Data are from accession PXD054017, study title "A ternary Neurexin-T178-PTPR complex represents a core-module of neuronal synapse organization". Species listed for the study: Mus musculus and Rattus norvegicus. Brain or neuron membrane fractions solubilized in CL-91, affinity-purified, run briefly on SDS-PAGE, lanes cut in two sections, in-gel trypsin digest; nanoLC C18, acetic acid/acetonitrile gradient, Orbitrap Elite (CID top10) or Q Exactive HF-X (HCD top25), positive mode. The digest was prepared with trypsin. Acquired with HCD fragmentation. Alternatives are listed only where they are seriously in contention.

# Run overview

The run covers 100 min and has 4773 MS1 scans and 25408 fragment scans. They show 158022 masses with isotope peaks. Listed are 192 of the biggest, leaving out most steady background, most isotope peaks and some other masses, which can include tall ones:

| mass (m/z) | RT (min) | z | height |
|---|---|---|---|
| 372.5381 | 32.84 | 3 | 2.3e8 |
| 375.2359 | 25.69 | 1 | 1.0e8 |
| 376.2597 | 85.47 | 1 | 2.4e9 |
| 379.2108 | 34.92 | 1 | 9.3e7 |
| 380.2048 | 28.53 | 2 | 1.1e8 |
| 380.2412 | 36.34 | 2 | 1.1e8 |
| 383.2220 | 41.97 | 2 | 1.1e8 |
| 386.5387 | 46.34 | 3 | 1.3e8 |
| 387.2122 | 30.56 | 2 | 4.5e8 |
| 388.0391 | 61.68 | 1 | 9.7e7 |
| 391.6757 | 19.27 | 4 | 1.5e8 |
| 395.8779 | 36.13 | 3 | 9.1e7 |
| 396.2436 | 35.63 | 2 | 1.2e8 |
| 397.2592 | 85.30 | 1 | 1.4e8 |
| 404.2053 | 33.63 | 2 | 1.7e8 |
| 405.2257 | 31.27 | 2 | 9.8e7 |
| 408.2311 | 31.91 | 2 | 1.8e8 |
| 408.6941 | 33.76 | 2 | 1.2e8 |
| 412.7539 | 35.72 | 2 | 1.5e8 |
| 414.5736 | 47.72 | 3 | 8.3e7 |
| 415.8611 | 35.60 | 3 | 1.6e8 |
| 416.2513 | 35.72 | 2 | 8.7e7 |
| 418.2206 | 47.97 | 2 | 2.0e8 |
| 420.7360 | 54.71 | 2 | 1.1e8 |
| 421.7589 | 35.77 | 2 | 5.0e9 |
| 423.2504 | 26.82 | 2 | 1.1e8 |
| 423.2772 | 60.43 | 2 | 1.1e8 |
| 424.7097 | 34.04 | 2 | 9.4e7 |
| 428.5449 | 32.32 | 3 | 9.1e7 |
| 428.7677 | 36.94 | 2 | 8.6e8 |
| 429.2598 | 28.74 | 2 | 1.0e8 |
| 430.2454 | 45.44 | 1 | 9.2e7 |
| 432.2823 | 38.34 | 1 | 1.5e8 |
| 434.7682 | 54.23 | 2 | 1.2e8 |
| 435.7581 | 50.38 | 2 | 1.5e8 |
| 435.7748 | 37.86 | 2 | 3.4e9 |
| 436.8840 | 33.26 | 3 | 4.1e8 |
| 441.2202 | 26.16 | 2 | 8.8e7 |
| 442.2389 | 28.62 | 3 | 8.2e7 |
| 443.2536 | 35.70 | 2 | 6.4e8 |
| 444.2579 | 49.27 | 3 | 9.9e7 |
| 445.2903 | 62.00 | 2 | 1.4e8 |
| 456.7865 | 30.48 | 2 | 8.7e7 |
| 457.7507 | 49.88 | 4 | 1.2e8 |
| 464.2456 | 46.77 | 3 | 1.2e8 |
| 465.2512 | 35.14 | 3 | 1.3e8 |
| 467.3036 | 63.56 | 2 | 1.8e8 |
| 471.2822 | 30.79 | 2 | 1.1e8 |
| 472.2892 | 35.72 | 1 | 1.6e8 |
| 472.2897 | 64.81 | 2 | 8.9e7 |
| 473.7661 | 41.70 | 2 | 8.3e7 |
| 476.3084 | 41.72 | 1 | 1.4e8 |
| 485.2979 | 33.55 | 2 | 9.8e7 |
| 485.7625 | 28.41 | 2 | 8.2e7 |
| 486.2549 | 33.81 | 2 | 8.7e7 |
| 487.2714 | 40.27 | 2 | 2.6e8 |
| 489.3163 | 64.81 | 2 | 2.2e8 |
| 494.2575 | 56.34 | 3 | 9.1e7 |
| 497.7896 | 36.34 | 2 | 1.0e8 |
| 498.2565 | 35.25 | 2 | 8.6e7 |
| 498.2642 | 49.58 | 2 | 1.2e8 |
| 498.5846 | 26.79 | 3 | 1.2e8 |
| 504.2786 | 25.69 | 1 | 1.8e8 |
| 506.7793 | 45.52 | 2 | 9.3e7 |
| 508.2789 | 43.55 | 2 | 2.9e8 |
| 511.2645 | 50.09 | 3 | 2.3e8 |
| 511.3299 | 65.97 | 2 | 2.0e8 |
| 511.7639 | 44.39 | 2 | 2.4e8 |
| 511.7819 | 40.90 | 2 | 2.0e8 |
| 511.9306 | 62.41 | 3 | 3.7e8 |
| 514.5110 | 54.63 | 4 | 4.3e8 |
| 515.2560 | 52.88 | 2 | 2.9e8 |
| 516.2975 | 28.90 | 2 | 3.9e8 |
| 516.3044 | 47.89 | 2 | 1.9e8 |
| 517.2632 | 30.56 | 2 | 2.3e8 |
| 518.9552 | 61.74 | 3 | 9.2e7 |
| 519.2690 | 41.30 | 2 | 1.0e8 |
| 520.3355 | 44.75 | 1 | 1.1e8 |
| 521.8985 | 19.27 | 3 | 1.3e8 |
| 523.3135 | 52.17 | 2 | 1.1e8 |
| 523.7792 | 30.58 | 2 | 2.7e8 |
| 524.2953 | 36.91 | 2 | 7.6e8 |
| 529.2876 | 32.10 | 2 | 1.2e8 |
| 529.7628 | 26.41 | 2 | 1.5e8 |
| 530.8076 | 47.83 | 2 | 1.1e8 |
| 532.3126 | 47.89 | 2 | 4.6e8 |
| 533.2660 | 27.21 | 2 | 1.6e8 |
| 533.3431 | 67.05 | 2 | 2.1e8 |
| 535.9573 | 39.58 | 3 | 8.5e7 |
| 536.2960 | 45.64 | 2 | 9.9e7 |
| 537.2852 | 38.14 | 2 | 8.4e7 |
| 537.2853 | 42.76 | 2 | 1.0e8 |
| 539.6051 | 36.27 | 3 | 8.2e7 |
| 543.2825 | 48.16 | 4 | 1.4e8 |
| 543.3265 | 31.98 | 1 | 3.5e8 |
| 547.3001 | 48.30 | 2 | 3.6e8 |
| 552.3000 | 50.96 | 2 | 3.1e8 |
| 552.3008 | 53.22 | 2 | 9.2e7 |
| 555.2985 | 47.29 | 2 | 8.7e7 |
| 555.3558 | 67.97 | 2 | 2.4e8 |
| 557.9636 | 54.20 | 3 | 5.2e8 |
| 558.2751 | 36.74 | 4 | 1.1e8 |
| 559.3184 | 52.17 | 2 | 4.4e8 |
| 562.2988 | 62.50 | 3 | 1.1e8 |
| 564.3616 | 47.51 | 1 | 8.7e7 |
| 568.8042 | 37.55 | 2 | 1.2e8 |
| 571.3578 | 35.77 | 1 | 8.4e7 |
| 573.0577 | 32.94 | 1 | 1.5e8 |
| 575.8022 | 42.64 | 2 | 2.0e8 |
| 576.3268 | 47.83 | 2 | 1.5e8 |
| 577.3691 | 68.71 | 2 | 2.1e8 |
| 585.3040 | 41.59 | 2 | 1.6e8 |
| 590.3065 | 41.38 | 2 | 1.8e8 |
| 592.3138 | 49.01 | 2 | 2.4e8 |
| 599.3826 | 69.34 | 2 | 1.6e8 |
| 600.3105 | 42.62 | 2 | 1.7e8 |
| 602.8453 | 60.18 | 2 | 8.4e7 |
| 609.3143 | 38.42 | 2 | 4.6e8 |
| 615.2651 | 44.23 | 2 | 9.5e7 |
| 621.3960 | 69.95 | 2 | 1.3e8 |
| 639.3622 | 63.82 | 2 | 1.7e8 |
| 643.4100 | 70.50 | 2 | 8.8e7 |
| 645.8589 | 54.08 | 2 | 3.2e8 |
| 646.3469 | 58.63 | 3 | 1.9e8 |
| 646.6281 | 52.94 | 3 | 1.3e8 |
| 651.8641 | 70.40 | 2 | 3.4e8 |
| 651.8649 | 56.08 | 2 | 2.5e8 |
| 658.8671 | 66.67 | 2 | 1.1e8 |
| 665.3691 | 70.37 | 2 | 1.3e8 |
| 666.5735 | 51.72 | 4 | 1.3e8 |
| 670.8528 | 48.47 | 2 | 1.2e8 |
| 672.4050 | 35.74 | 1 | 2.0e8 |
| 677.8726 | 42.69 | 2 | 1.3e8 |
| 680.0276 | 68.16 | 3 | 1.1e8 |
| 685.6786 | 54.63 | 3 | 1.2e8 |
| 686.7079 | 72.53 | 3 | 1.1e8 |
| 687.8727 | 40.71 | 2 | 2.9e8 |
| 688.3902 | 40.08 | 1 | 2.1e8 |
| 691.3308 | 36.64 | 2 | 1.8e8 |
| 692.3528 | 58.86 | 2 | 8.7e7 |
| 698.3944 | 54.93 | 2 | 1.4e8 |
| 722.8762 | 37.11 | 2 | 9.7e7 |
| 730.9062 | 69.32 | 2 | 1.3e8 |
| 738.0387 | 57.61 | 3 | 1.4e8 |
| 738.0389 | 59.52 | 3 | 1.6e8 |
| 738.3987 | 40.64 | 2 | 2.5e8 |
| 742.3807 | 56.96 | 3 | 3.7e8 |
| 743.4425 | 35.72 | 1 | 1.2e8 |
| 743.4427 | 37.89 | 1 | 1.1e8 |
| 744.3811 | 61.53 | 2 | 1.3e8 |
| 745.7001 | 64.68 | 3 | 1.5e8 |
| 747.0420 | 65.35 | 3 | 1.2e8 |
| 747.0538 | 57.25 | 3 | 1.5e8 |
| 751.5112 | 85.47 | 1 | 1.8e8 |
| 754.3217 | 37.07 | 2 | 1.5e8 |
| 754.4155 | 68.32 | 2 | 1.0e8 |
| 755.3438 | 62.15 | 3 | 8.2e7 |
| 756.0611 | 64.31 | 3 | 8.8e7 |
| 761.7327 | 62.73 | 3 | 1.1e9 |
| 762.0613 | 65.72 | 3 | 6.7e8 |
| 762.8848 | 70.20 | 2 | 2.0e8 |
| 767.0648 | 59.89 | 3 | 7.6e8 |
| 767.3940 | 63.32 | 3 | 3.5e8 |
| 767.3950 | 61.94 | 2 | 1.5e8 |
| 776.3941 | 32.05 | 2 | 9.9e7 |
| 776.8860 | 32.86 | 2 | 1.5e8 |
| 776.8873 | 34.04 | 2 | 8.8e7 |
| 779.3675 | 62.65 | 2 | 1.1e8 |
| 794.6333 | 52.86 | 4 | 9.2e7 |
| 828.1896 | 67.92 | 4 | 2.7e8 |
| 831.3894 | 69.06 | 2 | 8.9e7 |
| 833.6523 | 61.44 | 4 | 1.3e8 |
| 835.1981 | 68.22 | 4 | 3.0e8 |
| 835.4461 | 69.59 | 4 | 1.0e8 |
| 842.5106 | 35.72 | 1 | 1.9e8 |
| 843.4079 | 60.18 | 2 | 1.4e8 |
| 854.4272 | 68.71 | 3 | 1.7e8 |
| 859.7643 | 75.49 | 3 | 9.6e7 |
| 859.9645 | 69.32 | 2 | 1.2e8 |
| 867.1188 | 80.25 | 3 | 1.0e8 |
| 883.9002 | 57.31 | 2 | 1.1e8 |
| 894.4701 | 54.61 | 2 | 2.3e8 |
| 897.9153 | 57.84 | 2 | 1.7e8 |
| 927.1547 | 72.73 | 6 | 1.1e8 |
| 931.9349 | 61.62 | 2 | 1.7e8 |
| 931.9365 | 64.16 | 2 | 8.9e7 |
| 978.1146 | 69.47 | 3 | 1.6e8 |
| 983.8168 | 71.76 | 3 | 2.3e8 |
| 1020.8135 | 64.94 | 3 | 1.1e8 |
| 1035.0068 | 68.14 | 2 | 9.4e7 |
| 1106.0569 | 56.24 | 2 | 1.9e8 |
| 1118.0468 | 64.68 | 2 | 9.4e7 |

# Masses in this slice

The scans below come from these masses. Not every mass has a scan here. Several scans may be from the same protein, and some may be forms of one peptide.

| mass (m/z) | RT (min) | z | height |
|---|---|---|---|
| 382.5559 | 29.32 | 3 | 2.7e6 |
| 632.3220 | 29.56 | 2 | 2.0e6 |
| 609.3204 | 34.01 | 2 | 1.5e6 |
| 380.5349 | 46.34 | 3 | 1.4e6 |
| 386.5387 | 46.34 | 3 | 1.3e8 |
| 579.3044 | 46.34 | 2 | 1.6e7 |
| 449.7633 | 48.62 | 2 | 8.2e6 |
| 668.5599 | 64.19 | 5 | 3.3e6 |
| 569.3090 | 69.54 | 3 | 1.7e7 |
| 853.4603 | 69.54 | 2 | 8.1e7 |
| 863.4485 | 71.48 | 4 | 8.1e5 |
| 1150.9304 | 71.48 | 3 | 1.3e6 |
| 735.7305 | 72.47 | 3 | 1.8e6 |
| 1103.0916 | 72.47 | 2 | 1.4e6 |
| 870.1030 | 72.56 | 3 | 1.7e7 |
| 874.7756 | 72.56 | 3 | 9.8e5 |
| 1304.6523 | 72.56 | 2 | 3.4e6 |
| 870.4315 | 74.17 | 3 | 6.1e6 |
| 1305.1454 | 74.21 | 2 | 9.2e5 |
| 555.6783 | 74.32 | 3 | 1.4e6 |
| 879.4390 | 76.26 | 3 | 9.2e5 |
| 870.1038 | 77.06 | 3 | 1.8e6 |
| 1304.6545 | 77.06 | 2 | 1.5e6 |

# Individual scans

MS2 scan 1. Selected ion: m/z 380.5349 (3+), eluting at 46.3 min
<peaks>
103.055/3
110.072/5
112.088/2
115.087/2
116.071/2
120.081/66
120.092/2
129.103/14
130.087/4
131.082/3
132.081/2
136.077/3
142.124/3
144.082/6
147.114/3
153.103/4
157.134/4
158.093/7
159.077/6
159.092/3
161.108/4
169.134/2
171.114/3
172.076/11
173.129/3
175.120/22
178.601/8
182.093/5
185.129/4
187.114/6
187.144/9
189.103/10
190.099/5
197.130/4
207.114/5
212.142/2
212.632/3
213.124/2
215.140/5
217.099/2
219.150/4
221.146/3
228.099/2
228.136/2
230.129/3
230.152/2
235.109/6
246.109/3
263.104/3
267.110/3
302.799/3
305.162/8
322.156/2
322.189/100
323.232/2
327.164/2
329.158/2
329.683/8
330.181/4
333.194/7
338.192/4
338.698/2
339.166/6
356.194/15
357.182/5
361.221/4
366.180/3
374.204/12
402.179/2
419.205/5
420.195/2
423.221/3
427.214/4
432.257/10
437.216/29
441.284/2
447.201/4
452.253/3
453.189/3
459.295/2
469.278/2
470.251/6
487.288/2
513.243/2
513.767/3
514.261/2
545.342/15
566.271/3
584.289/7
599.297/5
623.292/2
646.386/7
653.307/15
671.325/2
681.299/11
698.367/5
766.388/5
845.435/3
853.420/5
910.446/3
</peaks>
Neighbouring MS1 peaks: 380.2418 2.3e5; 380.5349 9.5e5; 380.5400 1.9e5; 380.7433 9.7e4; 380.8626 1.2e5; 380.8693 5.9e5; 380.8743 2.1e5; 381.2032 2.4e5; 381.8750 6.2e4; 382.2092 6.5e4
Suggested sequence: KTGSIS[-18.0106]FDFR
Certainty: moderate
Competing matches: KTGSISFD[-18.0106]FR (very weak)
The peaks do not settle the modification site.
Protein: Neurexin-1 (Nrxn1, Q63372, Rattus norvegicus)
What each peak is under the best match: 112.09 -> imm R-NH3, 120.08 -> imm F, 131.08 -> int. TG-CO, 158.09 -> y1-NH3, 159.08 -> int. TG, 175.12 -> y1, 178.60 -> b4-H2O^2, 189.10 -> int. S[-18.0106]F-CO, 212.14 -> b2-H2O, 213.12 -> b2-NH3, 217.10 -> int. S[-18.0106]F, 228.10 -> int. TGS-H2O, 230.15 -> b2, 235.11 -> int. FD-CO, 246.11 -> int. TGS, 263.10 -> int. FD, 305.16 -> y2-NH3, 322.19 -> y2, 330.18 -> int. IS[-18.0106]F, 356.19 -> b4-H2O, 357.18 -> b4-NH3, 374.20 -> b4, 419.21 -> y3-H2O, 420.20 -> y3-NH3, 427.21 -> y7^2, 437.22 -> y3, 459.30 -> a5, 469.28 -> b5-H2O, 487.29 -> b5, 566.27 -> y4-H2O, 584.29 -> y4, 653.31 -> y5, 766.39 -> y6, 853.42 -> y7, 910.45 -> y8

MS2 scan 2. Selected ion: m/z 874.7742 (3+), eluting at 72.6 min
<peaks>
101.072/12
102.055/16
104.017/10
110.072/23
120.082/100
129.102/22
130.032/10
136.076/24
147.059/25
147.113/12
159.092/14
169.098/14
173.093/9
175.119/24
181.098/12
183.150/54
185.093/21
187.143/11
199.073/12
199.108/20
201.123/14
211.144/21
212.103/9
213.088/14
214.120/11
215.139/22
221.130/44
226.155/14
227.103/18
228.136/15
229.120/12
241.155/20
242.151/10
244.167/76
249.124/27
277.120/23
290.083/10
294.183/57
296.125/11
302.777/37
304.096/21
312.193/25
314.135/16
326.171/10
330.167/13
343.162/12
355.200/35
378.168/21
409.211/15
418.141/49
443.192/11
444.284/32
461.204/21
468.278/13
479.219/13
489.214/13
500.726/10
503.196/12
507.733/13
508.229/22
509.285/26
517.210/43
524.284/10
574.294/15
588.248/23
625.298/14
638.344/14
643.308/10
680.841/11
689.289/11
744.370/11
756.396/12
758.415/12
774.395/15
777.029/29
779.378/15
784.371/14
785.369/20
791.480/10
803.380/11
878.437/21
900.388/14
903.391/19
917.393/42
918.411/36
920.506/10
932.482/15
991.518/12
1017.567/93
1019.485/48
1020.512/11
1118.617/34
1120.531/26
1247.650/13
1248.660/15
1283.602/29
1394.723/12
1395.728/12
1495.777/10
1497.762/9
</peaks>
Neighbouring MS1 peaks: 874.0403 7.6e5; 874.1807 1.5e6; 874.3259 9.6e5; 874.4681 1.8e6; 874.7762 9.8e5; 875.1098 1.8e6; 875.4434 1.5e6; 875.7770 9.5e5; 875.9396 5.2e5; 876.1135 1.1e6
Suggested sequence: C[+57.0215]E[+14.0157]NVATLDPITFETPESFISLPK
Certainty: strong
Protein: Neurexin-1 (Nrxn1, Q63372, Rattus norvegicus)
What each peak is: 102.06 -> imm E, 120.08 -> imm F, 129.10 -> y1-H2O, 147.11 -> y1, 226.16 -> y2-H2O, 244.17 -> y2, 294.18 -> int. PIT-H2O, 296.13 -> int. PES-H2O, 304.10 -> b2, 312.19 -> int. PIT, 314.14 -> int. PES, 326.17 -> int. LDP, 330.17 -> int. TLD, 378.17 -> int. TFE, 418.14 -> b3, 444.28 -> y4, 461.20 -> int. PESF, 479.22 -> int. TFET, 489.21 -> a4, 509.29 -> y9^2, 517.21 -> b4, 574.29 -> int. PESFI, 588.25 -> b5, 689.29 -> b6, 784.37 -> b7-H2O, 791.48 -> y7, 900.39 -> b8-NH3, 917.39 -> b8, 920.51 -> y8, 1017.57 -> y9, 1118.62 -> y10, 1247.65 -> y11, 1248.66 -> y11 M+1, 1394.72 -> y12, 1395.73 -> y12 M+1, 1495.78 -> y13

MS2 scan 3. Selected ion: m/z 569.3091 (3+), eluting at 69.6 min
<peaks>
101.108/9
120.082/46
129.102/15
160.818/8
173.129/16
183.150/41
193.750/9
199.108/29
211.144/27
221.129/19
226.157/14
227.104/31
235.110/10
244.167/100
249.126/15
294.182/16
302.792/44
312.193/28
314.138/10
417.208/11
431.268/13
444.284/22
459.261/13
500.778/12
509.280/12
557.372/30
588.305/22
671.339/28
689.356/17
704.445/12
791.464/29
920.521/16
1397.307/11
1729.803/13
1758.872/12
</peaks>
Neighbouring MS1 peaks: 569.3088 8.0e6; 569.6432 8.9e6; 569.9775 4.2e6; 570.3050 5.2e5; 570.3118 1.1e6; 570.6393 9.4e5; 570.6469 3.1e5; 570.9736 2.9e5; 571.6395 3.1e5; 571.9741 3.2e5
Relative to scan 2, the neutral mass is about 916.40 Da lighter. Recurring here: that scan's y2, y4, y7, y8 and y9^2.
Suggested sequence: PITFETPESFISLPK
Certainty: very strong
Protein: Neurexin-1 (Nrxn1, Q63372, Rattus norvegicus)
What each peak is: 101.11 -> imm K, 120.08 -> imm F, 129.10 -> y1-H2O, 183.15 -> a2, 199.11 -> int. TP, 211.14 -> b2, 221.13 -> int. TF-CO, 226.16 -> y2-H2O, 227.10 -> int. PE, 235.11 -> int. SF, 244.17 -> y2, 249.13 -> int. TF, 294.18 -> b3-H2O, 312.19 -> b3, 314.14 -> int. PES, 431.27 -> a4, 444.28 -> y4, 459.26 -> b4, 500.78 -> y9-NH3^2, 509.28 -> y9^2, 557.37 -> y5, 588.31 -> b5, 671.34 -> b6-H2O, 689.36 -> b6, 704.45 -> y6, 791.46 -> y7, 920.52 -> y8

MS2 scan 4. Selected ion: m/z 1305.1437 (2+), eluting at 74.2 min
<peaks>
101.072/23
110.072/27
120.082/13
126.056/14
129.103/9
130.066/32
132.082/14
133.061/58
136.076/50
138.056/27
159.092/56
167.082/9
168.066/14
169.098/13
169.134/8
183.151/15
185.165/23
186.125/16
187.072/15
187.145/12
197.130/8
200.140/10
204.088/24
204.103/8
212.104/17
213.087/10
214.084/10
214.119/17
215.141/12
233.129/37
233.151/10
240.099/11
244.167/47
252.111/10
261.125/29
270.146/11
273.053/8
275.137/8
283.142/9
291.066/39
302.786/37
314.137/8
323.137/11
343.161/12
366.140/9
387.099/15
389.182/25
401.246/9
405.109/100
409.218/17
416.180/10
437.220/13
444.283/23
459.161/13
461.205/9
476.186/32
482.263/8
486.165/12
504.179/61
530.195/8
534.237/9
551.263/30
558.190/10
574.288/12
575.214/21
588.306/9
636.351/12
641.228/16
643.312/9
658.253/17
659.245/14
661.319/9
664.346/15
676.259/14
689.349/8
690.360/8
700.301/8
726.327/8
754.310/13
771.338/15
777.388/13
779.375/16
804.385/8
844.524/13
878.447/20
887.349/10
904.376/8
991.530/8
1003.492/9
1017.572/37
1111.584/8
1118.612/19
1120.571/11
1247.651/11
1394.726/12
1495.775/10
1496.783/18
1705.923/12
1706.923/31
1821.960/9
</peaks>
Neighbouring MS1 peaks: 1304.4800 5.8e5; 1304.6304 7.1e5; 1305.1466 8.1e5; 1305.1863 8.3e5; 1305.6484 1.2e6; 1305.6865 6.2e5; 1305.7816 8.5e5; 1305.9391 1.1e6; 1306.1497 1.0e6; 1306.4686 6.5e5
Against scan 2, the neutral mass is about 13.03 Da lighter. The peaks in common include scan 2's y2, y4, y9, y10, y11, y12 and y13. Moved by the same mass: that scan's b3 to 405.11, b4 to 504.18, b5 to 575.21, b6 to 676.26, b8 to 904.38.
Suggested sequence: C[+57.0215]EN[+0.9840]VATLDPITFETPESFISLPK
Certainty: strong
Protein: Neurexin-1 (Nrxn1, Q63372, Rattus norvegicus)
What each peak is: 120.08 -> imm F, 129.10 -> y1-H2O, 244.17 -> y2, 314.14 -> int. PES, 387.10 -> b3-H2O, 405.11 -> b3, 444.28 -> y4, 461.21 -> int. PESF, 476.19 -> a4, 486.17 -> b4-H2O, 504.18 -> b4, 558.19 -> b5-NH3, 574.29 -> int. PESFI, 575.21 -> b5, 588.31 -> int. PITFE, 658.25 -> b6-H2O, 659.25 -> b6-NH3, 661.32 -> int. PESFIS, 676.26 -> b6, 689.35 -> y12-NH3^2, 771.34 -> b7-H2O, 887.35 -> b8-NH3, 904.38 -> b8, 1017.57 -> y9, 1118.61 -> y10, 1247.65 -> y11, 1394.73 -> y12, 1495.78 -> y13, 1496.78 -> y13 M+1, 1705.92 -> y15

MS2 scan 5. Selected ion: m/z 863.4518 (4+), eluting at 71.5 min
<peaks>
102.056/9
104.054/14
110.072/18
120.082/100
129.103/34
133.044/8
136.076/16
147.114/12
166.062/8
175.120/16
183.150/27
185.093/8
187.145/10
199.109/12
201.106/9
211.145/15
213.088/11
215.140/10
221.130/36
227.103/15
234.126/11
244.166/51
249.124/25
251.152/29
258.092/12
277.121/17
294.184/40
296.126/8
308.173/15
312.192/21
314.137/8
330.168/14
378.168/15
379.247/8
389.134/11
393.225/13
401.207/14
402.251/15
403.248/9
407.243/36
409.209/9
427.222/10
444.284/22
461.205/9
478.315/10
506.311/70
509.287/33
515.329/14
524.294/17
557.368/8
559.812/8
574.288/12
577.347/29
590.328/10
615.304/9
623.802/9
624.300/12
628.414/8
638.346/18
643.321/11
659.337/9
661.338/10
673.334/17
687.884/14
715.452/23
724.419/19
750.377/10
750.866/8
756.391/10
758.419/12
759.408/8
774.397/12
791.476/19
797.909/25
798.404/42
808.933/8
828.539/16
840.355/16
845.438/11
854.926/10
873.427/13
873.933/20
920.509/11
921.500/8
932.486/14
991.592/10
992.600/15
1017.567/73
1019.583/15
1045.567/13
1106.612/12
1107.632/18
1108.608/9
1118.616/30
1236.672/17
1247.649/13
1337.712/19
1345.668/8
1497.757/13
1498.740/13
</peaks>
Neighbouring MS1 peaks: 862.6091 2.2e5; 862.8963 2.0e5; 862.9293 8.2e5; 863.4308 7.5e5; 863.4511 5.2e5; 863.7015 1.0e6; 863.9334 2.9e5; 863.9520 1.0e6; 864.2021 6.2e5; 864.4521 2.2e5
Compared with scan 3, this peptide measures about 1744.87 Da heavier. Shared peaks include scan 3's y2, y4, y5, y7, y8 and y9^2.
Suggested sequence: IHGVVAFKC[+47.9847]ENVATLDPITFETPESFISLPK
Certainty: strong
Protein: Neurexin-1 (Nrxn1, Q63372, Rattus norvegicus)
What each peak is: 102.06 -> imm E, 110.07 -> imm H, 120.08 -> imm F, 129.10 -> y1-H2O, 147.11 -> y1, 244.17 -> y2, 251.15 -> b2, 294.18 -> int. PIT-H2O, 296.13 -> int. PES-H2O, 308.17 -> b3, 312.19 -> int. PIT, 314.14 -> int. PES, 330.17 -> int. TLD, 378.17 -> int. TFE, 379.25 -> a4, 393.23 -> int. HGVV, 401.21 -> int. ATLD, 407.24 -> b4, 427.22 -> int. TLDP, 444.28 -> y4, 461.21 -> int. PESF, 478.32 -> a5, 506.31 -> b5, 509.29 -> y9^2, 557.37 -> y5, 559.81 -> y10^2, 574.29 -> int. PESFI, 577.35 -> b6, 623.80 -> b11^2, 624.30 -> b11^2 M+1, 673.33 -> b12^2, 724.42 -> b7, 750.38 -> b14-H2O^2, 750.87 -> b14-NH3^2, 791.48 -> y7, 873.43 -> b16^2, 873.93 -> b16^2 M+1, 920.51 -> y8, 1017.57 -> y9, 1118.62 -> y10, 1247.65 -> y11, 1345.67 -> b12

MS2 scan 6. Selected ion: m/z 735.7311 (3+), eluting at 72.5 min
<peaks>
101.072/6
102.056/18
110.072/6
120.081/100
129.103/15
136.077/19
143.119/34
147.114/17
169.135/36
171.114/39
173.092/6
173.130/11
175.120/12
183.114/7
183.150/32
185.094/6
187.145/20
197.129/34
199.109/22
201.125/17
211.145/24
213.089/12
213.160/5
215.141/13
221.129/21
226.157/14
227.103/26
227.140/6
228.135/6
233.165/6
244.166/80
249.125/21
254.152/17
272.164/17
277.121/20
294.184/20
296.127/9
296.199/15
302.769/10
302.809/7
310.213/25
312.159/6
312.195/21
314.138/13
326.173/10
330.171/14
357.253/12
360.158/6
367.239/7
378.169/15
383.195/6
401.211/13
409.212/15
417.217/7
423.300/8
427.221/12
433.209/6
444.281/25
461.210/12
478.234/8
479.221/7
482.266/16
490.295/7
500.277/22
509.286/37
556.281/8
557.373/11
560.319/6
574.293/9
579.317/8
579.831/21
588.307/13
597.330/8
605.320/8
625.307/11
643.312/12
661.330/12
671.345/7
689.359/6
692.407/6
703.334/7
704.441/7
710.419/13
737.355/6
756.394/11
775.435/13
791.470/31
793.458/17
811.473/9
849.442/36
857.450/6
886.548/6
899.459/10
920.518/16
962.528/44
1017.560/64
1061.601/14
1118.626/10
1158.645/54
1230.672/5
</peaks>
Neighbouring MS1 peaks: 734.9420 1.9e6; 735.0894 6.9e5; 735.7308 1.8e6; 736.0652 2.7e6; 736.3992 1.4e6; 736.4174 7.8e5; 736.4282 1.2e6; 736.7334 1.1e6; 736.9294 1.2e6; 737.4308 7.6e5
Compared with scan 3, the neutral mass is about 499.27 Da heavier. The peaks in common include scan 3's y2, y4, y5, y6, y7, y8 and y9^2. Shifted by that mass: scan 3's b2 to 710.42 (b7 here), b3 to 811.47 (b8 here).
Suggested sequence: VATLDPITFETPESFISLPK
Certainty: very strong
Protein: Neurexin-1 (Nrxn1, Q63372, Rattus norvegicus)
What each peak is: 102.06 -> imm E, 120.08 -> imm F, 129.10 -> y1-H2O, 143.12 -> a2, 147.11 -> y1, 171.11 -> b2, 226.16 -> y2-H2O, 227.14 -> y2-NH3, 244.17 -> y2, 254.15 -> b3-H2O, 272.16 -> b3, 294.18 -> int. PIT-H2O, 296.13 -> int. PES-H2O, 312.16 -> int. TLD-H2O, 312.20 -> int. PIT, 314.14 -> int. PES, 326.17 -> int. LDP, 330.17 -> int. TLD, 357.25 -> y3, 360.16 -> int. TFE-H2O, 367.24 -> b4-H2O, 378.17 -> int. TFE, 427.22 -> int. TLDP, 444.28 -> y4, 461.21 -> int. PESF, 479.22 -> int. TFET, 482.27 -> b5-H2O, 500.28 -> b5, 509.29 -> y9^2, 557.37 -> y5, 574.29 -> int. PESFI, 579.32 -> b6-H2O, 588.31 -> int. PITFE, 597.33 -> b6, 689.36 -> y12-NH3^2, 692.41 -> b7-H2O, 704.44 -> y6, 710.42 -> b7, 791.47 -> y7, 793.46 -> b8-H2O, 811.47 -> b8, 920.52 -> y8, 1017.56 -> y9, 1118.63 -> y10

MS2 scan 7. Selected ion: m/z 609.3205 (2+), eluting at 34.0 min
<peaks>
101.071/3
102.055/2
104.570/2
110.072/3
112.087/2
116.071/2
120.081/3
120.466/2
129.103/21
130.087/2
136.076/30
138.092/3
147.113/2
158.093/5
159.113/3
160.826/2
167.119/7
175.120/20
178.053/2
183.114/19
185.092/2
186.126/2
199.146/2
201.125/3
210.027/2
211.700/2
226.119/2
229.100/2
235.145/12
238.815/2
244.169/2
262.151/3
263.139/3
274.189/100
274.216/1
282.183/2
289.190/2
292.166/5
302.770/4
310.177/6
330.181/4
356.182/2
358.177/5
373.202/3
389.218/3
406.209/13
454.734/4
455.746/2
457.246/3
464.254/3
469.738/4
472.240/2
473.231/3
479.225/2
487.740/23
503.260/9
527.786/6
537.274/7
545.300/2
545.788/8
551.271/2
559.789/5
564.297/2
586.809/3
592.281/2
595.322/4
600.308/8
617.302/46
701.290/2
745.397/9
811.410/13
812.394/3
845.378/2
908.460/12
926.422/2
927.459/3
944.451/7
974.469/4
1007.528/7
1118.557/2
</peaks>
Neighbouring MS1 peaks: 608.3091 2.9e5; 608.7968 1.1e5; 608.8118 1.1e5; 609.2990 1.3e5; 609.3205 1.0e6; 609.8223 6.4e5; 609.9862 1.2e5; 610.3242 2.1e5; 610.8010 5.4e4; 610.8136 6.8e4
Suggested sequence: [-18.0106]-EVVYKNNDVR
Certainty: moderate
Protein: Neurexin-1 (Nrxn1, Q63372, Rattus norvegicus), if the peptide is right
What each peak is: 102.06 -> imm E, 112.09 -> imm R-NH3, 136.08 -> imm Y, 158.09 -> y1-NH3, 175.12 -> y1, 183.11 -> a2, 199.15 -> int. VV, 235.15 -> int. VY-CO, 263.14 -> int. VY, 274.19 -> y2, 282.18 -> a3, 292.17 -> b3-H2O, 310.18 -> b3, 373.20 -> y6^2, 389.22 -> y3, 406.21 -> b7-H2O^2, 454.73 -> y7^2, 503.26 -> y4, 600.31 -> prec-H2O^2, 617.30 -> y5, 745.40 -> y6, 811.41 -> b7-H2O, 812.39 -> b7-NH3, 908.46 -> y7, 944.45 -> b8, 1007.53 -> y8

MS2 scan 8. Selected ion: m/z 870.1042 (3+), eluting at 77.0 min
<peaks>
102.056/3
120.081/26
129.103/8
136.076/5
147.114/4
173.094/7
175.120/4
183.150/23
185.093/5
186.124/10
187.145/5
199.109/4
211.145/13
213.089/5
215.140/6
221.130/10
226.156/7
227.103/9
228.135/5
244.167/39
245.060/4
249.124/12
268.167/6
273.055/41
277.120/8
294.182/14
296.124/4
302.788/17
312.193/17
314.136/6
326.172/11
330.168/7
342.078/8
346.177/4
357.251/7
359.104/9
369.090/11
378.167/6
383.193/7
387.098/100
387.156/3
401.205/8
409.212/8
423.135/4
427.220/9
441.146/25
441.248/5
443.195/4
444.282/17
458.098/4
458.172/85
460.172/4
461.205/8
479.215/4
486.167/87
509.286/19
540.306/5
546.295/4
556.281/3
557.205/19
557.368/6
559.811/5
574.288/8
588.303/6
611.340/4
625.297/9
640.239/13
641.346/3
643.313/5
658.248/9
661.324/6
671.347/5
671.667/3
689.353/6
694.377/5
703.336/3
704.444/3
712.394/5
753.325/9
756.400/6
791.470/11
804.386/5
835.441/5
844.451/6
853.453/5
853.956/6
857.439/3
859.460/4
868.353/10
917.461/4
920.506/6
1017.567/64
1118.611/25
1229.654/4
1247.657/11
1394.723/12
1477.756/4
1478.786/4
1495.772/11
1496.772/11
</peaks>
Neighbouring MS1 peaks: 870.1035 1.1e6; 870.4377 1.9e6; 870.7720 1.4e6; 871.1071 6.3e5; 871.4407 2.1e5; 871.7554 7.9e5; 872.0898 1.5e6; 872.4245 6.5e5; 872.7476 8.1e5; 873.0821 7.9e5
Against scan 4, the neutral mass is about 0.98 Da lighter. Recurring here: scan 4's y2, y4, y9, y10, y11, y12 and y13.
Suggested sequence: C[+57.0215]ENVATLDPITFETPESFISLPK
Certainty: very strong
Protein: Neurexin-1 (Nrxn1, Q63372, Rattus norvegicus)
What each peak is: 102.06 -> imm E, 120.08 -> imm F, 129.10 -> y1-H2O, 147.11 -> y1, 173.09 -> int. AT, 183.15 -> int. PI-CO, 185.09 -> int. DP-CO, 187.15 -> int. TL-CO, 199.11 -> int. TP, 211.15 -> int. PI, 213.09 -> int. DP, 215.14 -> int. TL, 221.13 -> int. TF-CO, 226.16 -> y2-H2O, 227.10 -> int. PE, 244.17 -> y2, 249.12 -> int. TF, 277.12 -> int. FE, 294.18 -> int. PIT-H2O, 296.12 -> int. PES-H2O, 312.19 -> int. PIT, 314.14 -> int. PES, 326.17 -> int. LDP, 330.17 -> int. TLD, 357.25 -> y3, 378.17 -> int. TFE, 387.10 -> b3-NH3, 401.21 -> int. ATLD, 427.22 -> int. TLDP, 444.28 -> y4, 461.21 -> int. PESF, 479.22 -> int. TFET, 486.17 -> b4-NH3, 509.29 -> y9^2, 557.21 -> b5-NH3, 557.37 -> y5, 559.81 -> y10^2, 574.29 -> int. PESFI, 588.30 -> int. PITFE, 658.25 -> b6-NH3, 661.32 -> int. PESFIS, 689.35 -> y12-NH3^2, 704.44 -> y6, 791.47 -> y7, 844.45 -> y15-H2O^2, 853.45 -> y15^2, 853.96 -> y15^2 M+1, 920.51 -> y8, 1017.57 -> y9, 1118.61 -> y10, 1229.65 -> y11-H2O, 1247.66 -> y11, 1394.72 -> y12, 1477.76 -> y13-H2O, 1495.77 -> y13, 1496.77 -> y13 M+1

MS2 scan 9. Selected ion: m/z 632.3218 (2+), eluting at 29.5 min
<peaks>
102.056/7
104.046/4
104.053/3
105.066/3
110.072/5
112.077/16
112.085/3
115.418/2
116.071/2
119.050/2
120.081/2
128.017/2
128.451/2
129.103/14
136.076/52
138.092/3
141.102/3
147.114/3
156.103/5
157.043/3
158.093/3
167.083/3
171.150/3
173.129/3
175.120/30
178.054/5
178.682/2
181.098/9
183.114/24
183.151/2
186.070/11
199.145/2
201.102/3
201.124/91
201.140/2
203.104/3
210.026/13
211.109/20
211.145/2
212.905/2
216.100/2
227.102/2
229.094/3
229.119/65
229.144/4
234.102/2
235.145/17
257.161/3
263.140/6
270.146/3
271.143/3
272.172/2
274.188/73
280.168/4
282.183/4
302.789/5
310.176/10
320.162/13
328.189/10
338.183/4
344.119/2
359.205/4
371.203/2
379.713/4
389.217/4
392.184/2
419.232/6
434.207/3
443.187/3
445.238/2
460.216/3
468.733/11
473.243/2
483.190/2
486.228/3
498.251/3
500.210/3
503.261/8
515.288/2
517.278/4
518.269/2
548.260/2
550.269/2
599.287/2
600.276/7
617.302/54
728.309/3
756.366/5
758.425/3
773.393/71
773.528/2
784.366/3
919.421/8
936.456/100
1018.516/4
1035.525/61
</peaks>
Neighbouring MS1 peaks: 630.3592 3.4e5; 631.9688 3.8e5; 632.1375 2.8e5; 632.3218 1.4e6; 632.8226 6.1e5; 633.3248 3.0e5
Suggested sequence: EVVYK[+27.9949]NNDVR
Certainty: strong
Protein: Neurexin-1 (Nrxn1, Q63372, Rattus norvegicus)
What each peak is: 102.06 -> a1, 136.08 -> imm Y, 158.09 -> y1-NH3, 171.15 -> int. VV-CO, 175.12 -> y1, 199.15 -> int. VV, 201.12 -> a2, 211.11 -> b2-H2O, 229.09 -> int. NN, 229.12 -> b2, 235.15 -> int. VY-CO, 257.16 -> y2-NH3, 263.14 -> int. VY, 271.14 -> int. K[+27.9949]N, 274.19 -> y2, 310.18 -> b3-H2O, 320.16 -> int. YK[+27.9949], 328.19 -> b3, 344.12 -> int. NND, 371.20 -> y3-H2O, 389.22 -> y3, 419.23 -> int. VYK[+27.9949], 434.21 -> int. YK[+27.9949]N, 443.19 -> int. NNDV, 460.22 -> y7-NH3^2, 468.73 -> y7^2, 473.24 -> b4-H2O, 486.23 -> y4-NH3, 500.21 -> int. K[+27.9949]NND, 503.26 -> y4, 518.27 -> y8^2, 599.29 -> y5-H2O, 600.28 -> y5-NH3, 617.30 -> y5, 756.37 -> y6-NH3, 773.39 -> y6, 919.42 -> y7-NH3, 936.46 -> y7, 1035.53 -> y8

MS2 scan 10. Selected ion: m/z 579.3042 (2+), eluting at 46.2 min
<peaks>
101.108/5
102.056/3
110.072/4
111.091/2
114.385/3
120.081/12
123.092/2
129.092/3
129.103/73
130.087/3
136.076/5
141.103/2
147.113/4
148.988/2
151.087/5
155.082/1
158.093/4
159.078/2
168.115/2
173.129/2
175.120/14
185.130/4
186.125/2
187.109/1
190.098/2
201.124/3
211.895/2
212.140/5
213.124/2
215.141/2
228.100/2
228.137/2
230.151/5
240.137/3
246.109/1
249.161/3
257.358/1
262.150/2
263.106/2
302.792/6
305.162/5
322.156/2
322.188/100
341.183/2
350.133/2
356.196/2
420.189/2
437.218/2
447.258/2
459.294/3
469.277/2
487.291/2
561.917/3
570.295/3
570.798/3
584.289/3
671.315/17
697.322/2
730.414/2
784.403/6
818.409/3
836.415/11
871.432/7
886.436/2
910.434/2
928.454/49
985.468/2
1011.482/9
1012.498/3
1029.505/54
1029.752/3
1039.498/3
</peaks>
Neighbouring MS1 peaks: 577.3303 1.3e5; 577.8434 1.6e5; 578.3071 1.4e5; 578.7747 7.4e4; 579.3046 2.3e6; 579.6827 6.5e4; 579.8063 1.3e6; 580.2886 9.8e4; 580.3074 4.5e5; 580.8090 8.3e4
Suggested sequence: KTGSISFDFR
Certainty: very strong
Protein: Neurexin-1 (Nrxn1, Q63372, Rattus norvegicus)
What each peak is: 101.11 -> a1, 120.08 -> imm F, 158.09 -> y1-NH3, 159.08 -> int. TG, 173.13 -> int. SI-CO, 175.12 -> y1, 201.12 -> int. SI, 212.14 -> b2-H2O, 213.12 -> b2-NH3, 228.10 -> int. TGS-H2O, 230.15 -> b2, 246.11 -> int. TGS, 263.11 -> int. FD, 305.16 -> y2-NH3, 322.19 -> y2, 350.13 -> int. SFD, 356.20 -> b4-H2O, 420.19 -> y3-NH3, 437.22 -> y3, 459.29 -> a5, 469.28 -> b5-H2O, 487.29 -> b5, 570.30 -> prec-H2O^2, 570.80 -> prec-NH3^2, 584.29 -> y4, 671.32 -> y5, 784.40 -> y6, 818.41 -> b8-H2O, 836.42 -> b8, 871.43 -> y7, 910.43 -> y8-H2O, 928.45 -> y8, 1011.48 -> y9-H2O, 1029.51 -> y9

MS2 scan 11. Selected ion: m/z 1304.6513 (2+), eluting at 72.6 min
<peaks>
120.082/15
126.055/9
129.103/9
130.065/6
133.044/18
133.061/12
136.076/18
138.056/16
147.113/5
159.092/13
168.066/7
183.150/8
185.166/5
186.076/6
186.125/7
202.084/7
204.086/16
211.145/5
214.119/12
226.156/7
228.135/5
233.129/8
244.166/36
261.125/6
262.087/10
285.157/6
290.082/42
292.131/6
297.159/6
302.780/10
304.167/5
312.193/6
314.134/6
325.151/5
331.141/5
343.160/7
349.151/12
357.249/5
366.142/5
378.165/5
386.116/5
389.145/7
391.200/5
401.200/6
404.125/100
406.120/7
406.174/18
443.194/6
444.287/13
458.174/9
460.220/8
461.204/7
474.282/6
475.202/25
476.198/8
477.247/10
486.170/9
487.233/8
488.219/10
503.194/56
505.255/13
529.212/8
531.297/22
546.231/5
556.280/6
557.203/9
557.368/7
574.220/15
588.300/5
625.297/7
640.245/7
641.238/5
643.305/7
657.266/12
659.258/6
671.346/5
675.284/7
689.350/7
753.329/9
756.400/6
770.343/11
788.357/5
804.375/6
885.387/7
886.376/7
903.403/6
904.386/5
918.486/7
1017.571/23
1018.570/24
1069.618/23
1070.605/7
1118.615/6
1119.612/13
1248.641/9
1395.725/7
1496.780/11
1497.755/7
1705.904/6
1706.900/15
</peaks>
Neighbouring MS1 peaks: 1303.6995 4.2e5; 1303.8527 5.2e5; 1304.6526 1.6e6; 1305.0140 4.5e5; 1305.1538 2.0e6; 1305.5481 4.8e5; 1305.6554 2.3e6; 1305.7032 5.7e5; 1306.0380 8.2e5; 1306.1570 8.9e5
Same neutral mass as scan 8, in a different charge state, but 4 min earlier. Shared peaks include scan 8's y1, y2, y3, y4, y5, y9 and y10.
Suggested sequence: C[+57.0215]ENVATLDPITFETPESFISLPK
Certainty: very strong
Protein: Neurexin-1 (Nrxn1, Q63372, Rattus norvegicus)
What each peak is: 120.08 -> imm F, 129.10 -> y1-H2O, 133.04 -> a1, 147.11 -> y1, 183.15 -> int. PI-CO, 186.13 -> int. NV-CO, 211.15 -> int. PI, 214.12 -> int. NV, 226.16 -> y2-H2O, 244.17 -> y2, 262.09 -> a2, 285.16 -> int. NVA, 290.08 -> b2, 312.19 -> int. PIT, 314.13 -> int. PES, 325.15 -> int. ENV-H2O, 343.16 -> int. ENV, 357.25 -> y3, 378.17 -> int. TFE, 386.12 -> b3-H2O, 404.13 -> b3, 444.29 -> y4, 461.20 -> int. PESF, 475.20 -> a4, 486.17 -> b4-NH3, 503.19 -> b4, 557.20 -> b5-NH3, 557.37 -> y5, 574.22 -> b5, 657.27 -> b6-H2O, 675.28 -> b6, 689.35 -> y12-NH3^2, 770.34 -> b7-H2O, 788.36 -> b7, 885.39 -> b8-H2O, 886.38 -> b8-NH3, 903.40 -> b8, 1017.57 -> y9, 1018.57 -> y9 M+1, 1118.62 -> y10, 1705.90 -> y15

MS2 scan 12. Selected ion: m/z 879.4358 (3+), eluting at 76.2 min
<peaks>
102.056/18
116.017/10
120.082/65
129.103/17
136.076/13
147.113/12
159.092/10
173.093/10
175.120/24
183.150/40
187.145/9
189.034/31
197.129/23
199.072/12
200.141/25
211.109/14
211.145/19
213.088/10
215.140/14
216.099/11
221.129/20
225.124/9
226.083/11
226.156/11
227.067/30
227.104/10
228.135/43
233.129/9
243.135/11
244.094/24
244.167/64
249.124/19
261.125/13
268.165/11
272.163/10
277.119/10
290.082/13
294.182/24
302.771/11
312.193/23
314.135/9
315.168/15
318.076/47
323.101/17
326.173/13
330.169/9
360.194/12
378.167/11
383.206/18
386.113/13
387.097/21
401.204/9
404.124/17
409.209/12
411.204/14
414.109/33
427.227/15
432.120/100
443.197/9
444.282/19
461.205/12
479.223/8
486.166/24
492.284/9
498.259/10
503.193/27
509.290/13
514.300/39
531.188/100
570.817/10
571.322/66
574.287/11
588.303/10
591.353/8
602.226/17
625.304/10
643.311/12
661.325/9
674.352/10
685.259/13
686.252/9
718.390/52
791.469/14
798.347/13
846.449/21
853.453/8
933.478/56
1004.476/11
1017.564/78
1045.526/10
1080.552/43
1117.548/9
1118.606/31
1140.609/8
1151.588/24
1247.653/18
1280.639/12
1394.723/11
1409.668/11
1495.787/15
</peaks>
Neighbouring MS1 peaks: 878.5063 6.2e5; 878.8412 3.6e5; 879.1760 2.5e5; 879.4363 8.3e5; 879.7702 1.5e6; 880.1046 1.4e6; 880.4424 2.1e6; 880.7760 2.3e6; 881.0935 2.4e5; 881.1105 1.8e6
Relative to scan 8, this peptide measures about 27.99 Da heavier. The peaks in common include scan 8's y4, y7, y9, y9^2, y10, y11, y12 and y15^2.
Suggested sequence: [+27.9949]-C[+57.0215]ENVATLDPITFETPESFISLPK
Certainty: strong
Protein: Neurexin-1 (Nrxn1, Q63372, Rattus norvegicus)
What each peak is: 102.06 -> imm E, 120.08 -> imm F, 129.10 -> y1-H2O, 147.11 -> y1, 189.03 -> b1, 226.16 -> y2-H2O, 244.17 -> y2, 272.16 -> int. VAT, 290.08 -> a2, 294.18 -> int. PIT-H2O, 312.19 -> int. PIT, 314.14 -> int. PES, 318.08 -> b2, 326.17 -> int. LDP, 330.17 -> int. TLD, 378.17 -> int. TFE, 401.20 -> int. ATLD, 404.12 -> a3, 414.11 -> b3-H2O, 432.12 -> b3, 444.28 -> y4, 461.21 -> int. PESF, 503.19 -> a4, 509.29 -> y9^2, 531.19 -> b4, 574.29 -> int. PESFI, 588.30 -> int. PITFE, 602.23 -> b5, 661.33 -> int. PESFIS, 685.26 -> b6-H2O, 686.25 -> b6-NH3, 791.47 -> y7, 798.35 -> b7-H2O, 853.45 -> y15^2, 1017.56 -> y9, 1118.61 -> y10, 1247.65 -> y11, 1394.72 -> y12

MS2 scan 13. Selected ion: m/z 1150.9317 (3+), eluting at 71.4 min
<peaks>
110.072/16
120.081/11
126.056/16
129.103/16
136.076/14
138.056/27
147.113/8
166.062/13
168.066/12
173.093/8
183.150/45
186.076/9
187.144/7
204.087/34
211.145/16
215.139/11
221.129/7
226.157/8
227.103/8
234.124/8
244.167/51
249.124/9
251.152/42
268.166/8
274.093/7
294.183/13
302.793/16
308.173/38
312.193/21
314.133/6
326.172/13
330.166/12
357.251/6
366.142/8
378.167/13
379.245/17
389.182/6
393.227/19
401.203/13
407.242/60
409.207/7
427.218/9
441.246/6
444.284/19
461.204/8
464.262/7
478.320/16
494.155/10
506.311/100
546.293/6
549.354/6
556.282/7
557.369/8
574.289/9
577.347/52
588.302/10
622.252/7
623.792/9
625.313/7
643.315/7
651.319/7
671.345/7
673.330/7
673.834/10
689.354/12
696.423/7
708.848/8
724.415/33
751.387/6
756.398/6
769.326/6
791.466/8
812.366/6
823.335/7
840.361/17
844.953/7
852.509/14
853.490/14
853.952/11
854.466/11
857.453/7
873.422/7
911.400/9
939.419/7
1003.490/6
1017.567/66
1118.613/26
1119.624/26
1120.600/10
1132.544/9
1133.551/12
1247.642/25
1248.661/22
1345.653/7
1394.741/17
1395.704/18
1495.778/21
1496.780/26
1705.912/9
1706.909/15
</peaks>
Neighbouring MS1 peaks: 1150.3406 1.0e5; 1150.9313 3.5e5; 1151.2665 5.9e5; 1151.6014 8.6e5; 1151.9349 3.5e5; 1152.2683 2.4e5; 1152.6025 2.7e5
Same neutral mass as scan 5, in a different charge state and at about the same time. Recurring here: that scan's y1, y2, y4, y5, y7, y9, y10 and y11.
Suggested sequence: IHGVVAFKC[+47.9847]ENVATLDPITFETPESFISLPK
Certainty: strong
Protein: Neurexin-1 (Nrxn1, Q63372, Rattus norvegicus)
What each peak is: 110.07 -> imm H, 120.08 -> imm F, 129.10 -> y1-H2O, 147.11 -> y1, 173.09 -> int. AT, 183.15 -> int. PI-CO, 187.14 -> int. TL-CO, 211.15 -> int. PI, 215.14 -> int. TL, 221.13 -> int. TF-CO, 226.16 -> y2-H2O, 227.10 -> int. PE, 244.17 -> y2, 249.12 -> int. TF, 251.15 -> b2, 294.18 -> int. PIT-H2O, 308.17 -> b3, 312.19 -> int. PIT, 314.13 -> int. PES, 326.17 -> int. LDP, 330.17 -> int. TLD, 357.25 -> y3, 378.17 -> int. TFE, 379.25 -> a4, 393.23 -> int. HGVV, 401.20 -> int. ATLD, 407.24 -> b4, 427.22 -> int. TLDP, 444.28 -> y4, 461.20 -> int. PESF, 494.16 -> int. C[+47.9847]ENV, 506.31 -> b5, 549.35 -> a6, 557.37 -> y5, 574.29 -> int. PESFI, 577.35 -> b6, 588.30 -> int. PITFE, 623.79 -> b11^2, 673.33 -> b12^2, 673.83 -> b12^2 M+1, 689.35 -> y12-NH3^2, 696.42 -> a7, 708.85 -> b13^2, 724.42 -> b7, 791.47 -> y7, 844.95 -> y15-NH3^2, 852.51 -> b8, 873.42 -> b16^2, 1003.49 -> b9, 1017.57 -> y9, 1118.61 -> y10, 1119.62 -> y10 M+1, 1132.54 -> b10, 1133.55 -> b10 M+1, 1247.64 -> y11, 1345.65 -> b12, 1394.74 -> y12, 1495.78 -> y13, 1496.78 -> y13 M+1, 1705.91 -> y15, 1706.91 -> y15 M+1

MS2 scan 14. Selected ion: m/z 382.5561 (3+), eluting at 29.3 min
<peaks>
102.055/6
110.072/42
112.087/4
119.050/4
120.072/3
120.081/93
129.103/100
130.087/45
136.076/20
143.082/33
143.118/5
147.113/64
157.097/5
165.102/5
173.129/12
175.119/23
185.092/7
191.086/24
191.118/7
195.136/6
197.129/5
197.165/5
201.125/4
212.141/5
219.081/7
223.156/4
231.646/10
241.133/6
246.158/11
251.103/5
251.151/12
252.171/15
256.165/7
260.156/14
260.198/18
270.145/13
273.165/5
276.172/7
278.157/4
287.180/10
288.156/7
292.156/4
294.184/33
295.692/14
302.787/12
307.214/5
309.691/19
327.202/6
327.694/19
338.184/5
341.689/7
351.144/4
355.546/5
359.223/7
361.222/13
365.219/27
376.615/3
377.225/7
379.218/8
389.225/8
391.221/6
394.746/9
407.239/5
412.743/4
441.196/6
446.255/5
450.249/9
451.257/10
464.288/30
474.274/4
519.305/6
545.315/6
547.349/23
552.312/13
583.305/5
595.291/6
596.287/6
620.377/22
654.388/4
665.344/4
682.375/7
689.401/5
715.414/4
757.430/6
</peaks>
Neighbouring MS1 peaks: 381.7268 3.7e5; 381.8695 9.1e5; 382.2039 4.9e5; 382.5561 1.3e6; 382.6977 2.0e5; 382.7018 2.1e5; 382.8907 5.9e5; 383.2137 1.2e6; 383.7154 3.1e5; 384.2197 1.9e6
Suggested sequence: M[+15.9949]KIHGVVAFK
Certainty: very strong
Protein: Neurexin-1 (Nrxn1, Q63372, Rattus norvegicus)
What each peak is: 110.07 -> imm H, 120.08 -> imm F, 129.10 -> y1-H2O, 130.09 -> y1-NH3, 147.11 -> y1, 212.14 -> b2-CH4SO, 256.17 -> int. GVV, 276.17 -> y2-H2O, 292.16 -> b5^2, 294.18 -> y2, 327.20 -> int. GVVA, 341.69 -> b6^2, 361.22 -> a3, 365.22 -> y3, 379.22 -> y7^2, 389.23 -> b3, 391.22 -> b7^2, 407.24 -> int. IHGV, 464.29 -> y4, 519.31 -> b5-CH4SO, 583.31 -> b5, 620.38 -> y6, 665.34 -> b6-NH3, 682.38 -> b6, 757.43 -> y7

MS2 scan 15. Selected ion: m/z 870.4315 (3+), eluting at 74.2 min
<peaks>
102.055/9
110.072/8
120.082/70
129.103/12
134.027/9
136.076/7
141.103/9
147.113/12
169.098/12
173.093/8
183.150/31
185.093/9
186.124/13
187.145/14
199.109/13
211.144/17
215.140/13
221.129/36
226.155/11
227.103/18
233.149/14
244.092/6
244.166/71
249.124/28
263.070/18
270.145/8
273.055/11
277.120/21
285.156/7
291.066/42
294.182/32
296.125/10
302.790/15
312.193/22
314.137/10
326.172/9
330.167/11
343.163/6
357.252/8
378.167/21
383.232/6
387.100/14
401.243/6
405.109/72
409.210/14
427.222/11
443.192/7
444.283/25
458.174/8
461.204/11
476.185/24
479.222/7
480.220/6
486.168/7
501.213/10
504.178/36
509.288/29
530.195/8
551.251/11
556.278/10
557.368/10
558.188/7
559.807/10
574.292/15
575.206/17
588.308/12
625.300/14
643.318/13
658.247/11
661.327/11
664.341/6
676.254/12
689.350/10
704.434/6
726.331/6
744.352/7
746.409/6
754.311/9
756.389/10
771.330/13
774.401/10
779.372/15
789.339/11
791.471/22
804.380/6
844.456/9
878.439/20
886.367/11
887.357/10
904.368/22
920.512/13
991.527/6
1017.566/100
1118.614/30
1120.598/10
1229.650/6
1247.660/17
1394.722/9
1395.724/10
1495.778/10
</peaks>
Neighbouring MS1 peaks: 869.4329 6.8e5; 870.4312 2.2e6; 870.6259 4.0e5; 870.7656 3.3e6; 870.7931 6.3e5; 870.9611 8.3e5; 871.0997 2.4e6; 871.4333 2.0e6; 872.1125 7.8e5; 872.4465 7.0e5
The same neutral mass as scan 4, at another charge and at about the same time. Recurring here: scan 4's b8, y2, y4, y9, y10, y11, y12 and y13.
Suggested sequence: C[+57.0215]EN[+0.9840]VATLDPITFETPESFISLPK
Certainty: moderate
Protein: Neurexin-1 (Nrxn1, Q63372, Rattus norvegicus), if the peptide is right
What each peak is: 102.06 -> imm E, 120.08 -> imm F, 129.10 -> y1-H2O, 147.11 -> y1, 173.09 -> int. AT, 183.15 -> int. PI-CO, 187.15 -> int. TL-CO, 199.11 -> int. TP, 211.14 -> int. PI, 215.14 -> int. TL, 221.13 -> int. TF-CO, 226.16 -> y2-H2O, 227.10 -> int. PE, 244.17 -> y2, 249.12 -> int. TF, 277.12 -> int. FE, 294.18 -> int. PIT-H2O, 296.13 -> int. PES-H2O, 312.19 -> int. PIT, 314.14 -> int. PES, 326.17 -> int. LDP, 330.17 -> int. TLD, 357.25 -> y3, 378.17 -> int. TFE, 387.10 -> b3-H2O, 405.11 -> b3, 427.22 -> int. TLDP, 444.28 -> y4, 461.20 -> int. PESF, 476.19 -> a4, 486.17 -> b4-H2O, 504.18 -> b4, 509.29 -> y9^2, 557.37 -> y5, 558.19 -> b5-NH3, 559.81 -> y10^2, 574.29 -> int. PESFI, 575.21 -> b5, 588.31 -> int. PITFE, 658.25 -> b6-H2O, 676.25 -> b6, 689.35 -> y12-NH3^2, 704.43 -> y6, 771.33 -> b7-H2O, 789.34 -> b7, 791.47 -> y7, 844.46 -> y15-H2O^2, 886.37 -> b8-H2O, 887.36 -> b8-NH3, 904.37 -> b8, 920.51 -> y8, 1017.57 -> y9, 1118.61 -> y10, 1229.65 -> y11-H2O, 1247.66 -> y11, 1394.72 -> y12, 1395.72 -> y12 M+1, 1495.78 -> y13

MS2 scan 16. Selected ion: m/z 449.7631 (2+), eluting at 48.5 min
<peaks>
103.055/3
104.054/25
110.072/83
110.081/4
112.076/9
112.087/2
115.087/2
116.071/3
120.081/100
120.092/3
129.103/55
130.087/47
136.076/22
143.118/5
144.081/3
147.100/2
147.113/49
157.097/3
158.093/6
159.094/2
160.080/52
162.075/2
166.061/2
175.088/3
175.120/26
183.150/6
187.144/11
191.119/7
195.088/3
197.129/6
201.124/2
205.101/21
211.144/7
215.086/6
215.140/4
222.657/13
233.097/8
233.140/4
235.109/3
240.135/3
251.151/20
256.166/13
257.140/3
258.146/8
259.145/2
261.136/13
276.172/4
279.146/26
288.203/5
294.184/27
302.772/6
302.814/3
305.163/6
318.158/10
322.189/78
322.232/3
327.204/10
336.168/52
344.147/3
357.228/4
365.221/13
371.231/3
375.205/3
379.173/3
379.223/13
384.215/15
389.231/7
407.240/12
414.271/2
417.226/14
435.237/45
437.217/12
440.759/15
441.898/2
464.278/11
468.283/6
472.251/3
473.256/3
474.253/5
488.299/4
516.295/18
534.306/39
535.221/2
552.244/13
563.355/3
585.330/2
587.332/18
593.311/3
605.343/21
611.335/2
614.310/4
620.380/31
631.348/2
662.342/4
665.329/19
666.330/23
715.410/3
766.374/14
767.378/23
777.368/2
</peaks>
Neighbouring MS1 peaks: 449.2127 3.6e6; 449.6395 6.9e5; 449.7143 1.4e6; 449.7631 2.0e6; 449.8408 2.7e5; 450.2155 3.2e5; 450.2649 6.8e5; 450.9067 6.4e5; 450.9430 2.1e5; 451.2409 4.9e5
Compared with scan 14, the neutral mass is about 247.13 Da lighter. The peaks in common include that scan's y1, y2, y3, y6 and y7^2. Shifted by that mass: scan 14's b5 to 336.17 (b3 here), b6 to 435.24 (b4 here).
Suggested sequence: [+27.9949]-IHGVVAFK
Certainty: strong
Protein: Neurexin-1 (Nrxn1, Q63372, Rattus norvegicus)
What each peak is: 110.07 -> imm H, 120.08 -> imm F, 129.10 -> y1-H2O, 130.09 -> y1-NH3, 147.11 -> y1, 157.10 -> int. GV, 195.09 -> int. HG, 251.15 -> a2, 256.17 -> int. GVV, 261.14 -> b2-H2O, 276.17 -> y2-H2O, 279.15 -> b2, 294.18 -> y2, 318.16 -> b3-H2O, 327.20 -> int. GVVA, 336.17 -> b3, 365.22 -> y3, 379.22 -> y7^2, 407.24 -> a4, 417.23 -> b4-H2O, 435.24 -> b4, 440.76 -> prec-H2O^2, 516.30 -> b5-H2O, 534.31 -> b5, 563.36 -> y5, 587.33 -> b6-H2O, 605.34 -> b6, 620.38 -> y6

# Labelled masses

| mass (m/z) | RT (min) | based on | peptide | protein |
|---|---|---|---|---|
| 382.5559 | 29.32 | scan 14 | M[+15.9949]KIHGVVAFK | Nrxn1 |
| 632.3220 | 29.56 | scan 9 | EVVYK[+27.9949]NNDVR | Nrxn1 |
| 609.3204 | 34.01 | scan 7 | [-18.0106]-EVVYKNNDVR (uncertain) | Nrxn1, if the peptide is right |
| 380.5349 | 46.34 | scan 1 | KTGSIS[-18.0106]FDFR (site uncertain) | Nrxn1 |
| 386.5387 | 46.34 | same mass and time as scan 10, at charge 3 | KTGSISFDFR | Nrxn1 |
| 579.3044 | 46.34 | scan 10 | KTGSISFDFR | Nrxn1 |
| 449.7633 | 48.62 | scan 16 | [+27.9949]-IHGVVAFK | Nrxn1 |
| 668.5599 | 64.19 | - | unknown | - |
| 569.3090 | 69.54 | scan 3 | PITFETPESFISLPK | Nrxn1 |
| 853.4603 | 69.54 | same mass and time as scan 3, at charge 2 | PITFETPESFISLPK | Nrxn1 |
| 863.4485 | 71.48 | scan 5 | IHGVVAFKC[+47.9847]ENVATLDPITFETPESFISLPK | Nrxn1 |
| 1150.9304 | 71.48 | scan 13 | IHGVVAFKC[+47.9847]ENVATLDPITFETPESFISLPK | Nrxn1 |
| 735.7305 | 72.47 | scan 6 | VATLDPITFETPESFISLPK | Nrxn1 |
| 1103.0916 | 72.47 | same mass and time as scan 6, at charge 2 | VATLDPITFETPESFISLPK | Nrxn1 |
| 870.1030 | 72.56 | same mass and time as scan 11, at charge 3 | C[+57.0215]ENVATLDPITFETPESFISLPK | Nrxn1 |
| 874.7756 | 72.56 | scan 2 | C[+57.0215]E[+14.0157]NVATLDPITFETPESFISLPK | Nrxn1 |
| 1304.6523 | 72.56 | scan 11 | C[+57.0215]ENVATLDPITFETPESFISLPK | Nrxn1 |
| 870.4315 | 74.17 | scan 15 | C[+57.0215]EN[+0.9840]VATLDPITFETPESFISLPK (uncertain) | Nrxn1, if the peptide is right |
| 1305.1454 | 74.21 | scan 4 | C[+57.0215]EN[+0.9840]VATLDPITFETPESFISLPK | Nrxn1 |
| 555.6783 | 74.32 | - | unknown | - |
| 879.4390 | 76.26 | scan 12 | [+27.9949]-C[+57.0215]ENVATLDPITFETPESFISLPK | Nrxn1 |
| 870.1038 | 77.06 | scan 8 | C[+57.0215]ENVATLDPITFETPESFISLPK | Nrxn1 |
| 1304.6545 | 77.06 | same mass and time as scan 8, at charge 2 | C[+57.0215]ENVATLDPITFETPESFISLPK | Nrxn1 |

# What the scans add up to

- Scans 1, 2, 3, 4, 5, 6, 8, 9, 10, 11, 12, 13, 14 and 16: 8 peptides of Neurexin-1 (Nrxn1, Q63372, Rattus norvegicus). These scans cover residues 463-472, 486-518 and 523-532 of its 1530 residues. Scans 7 and 15 may belong here too.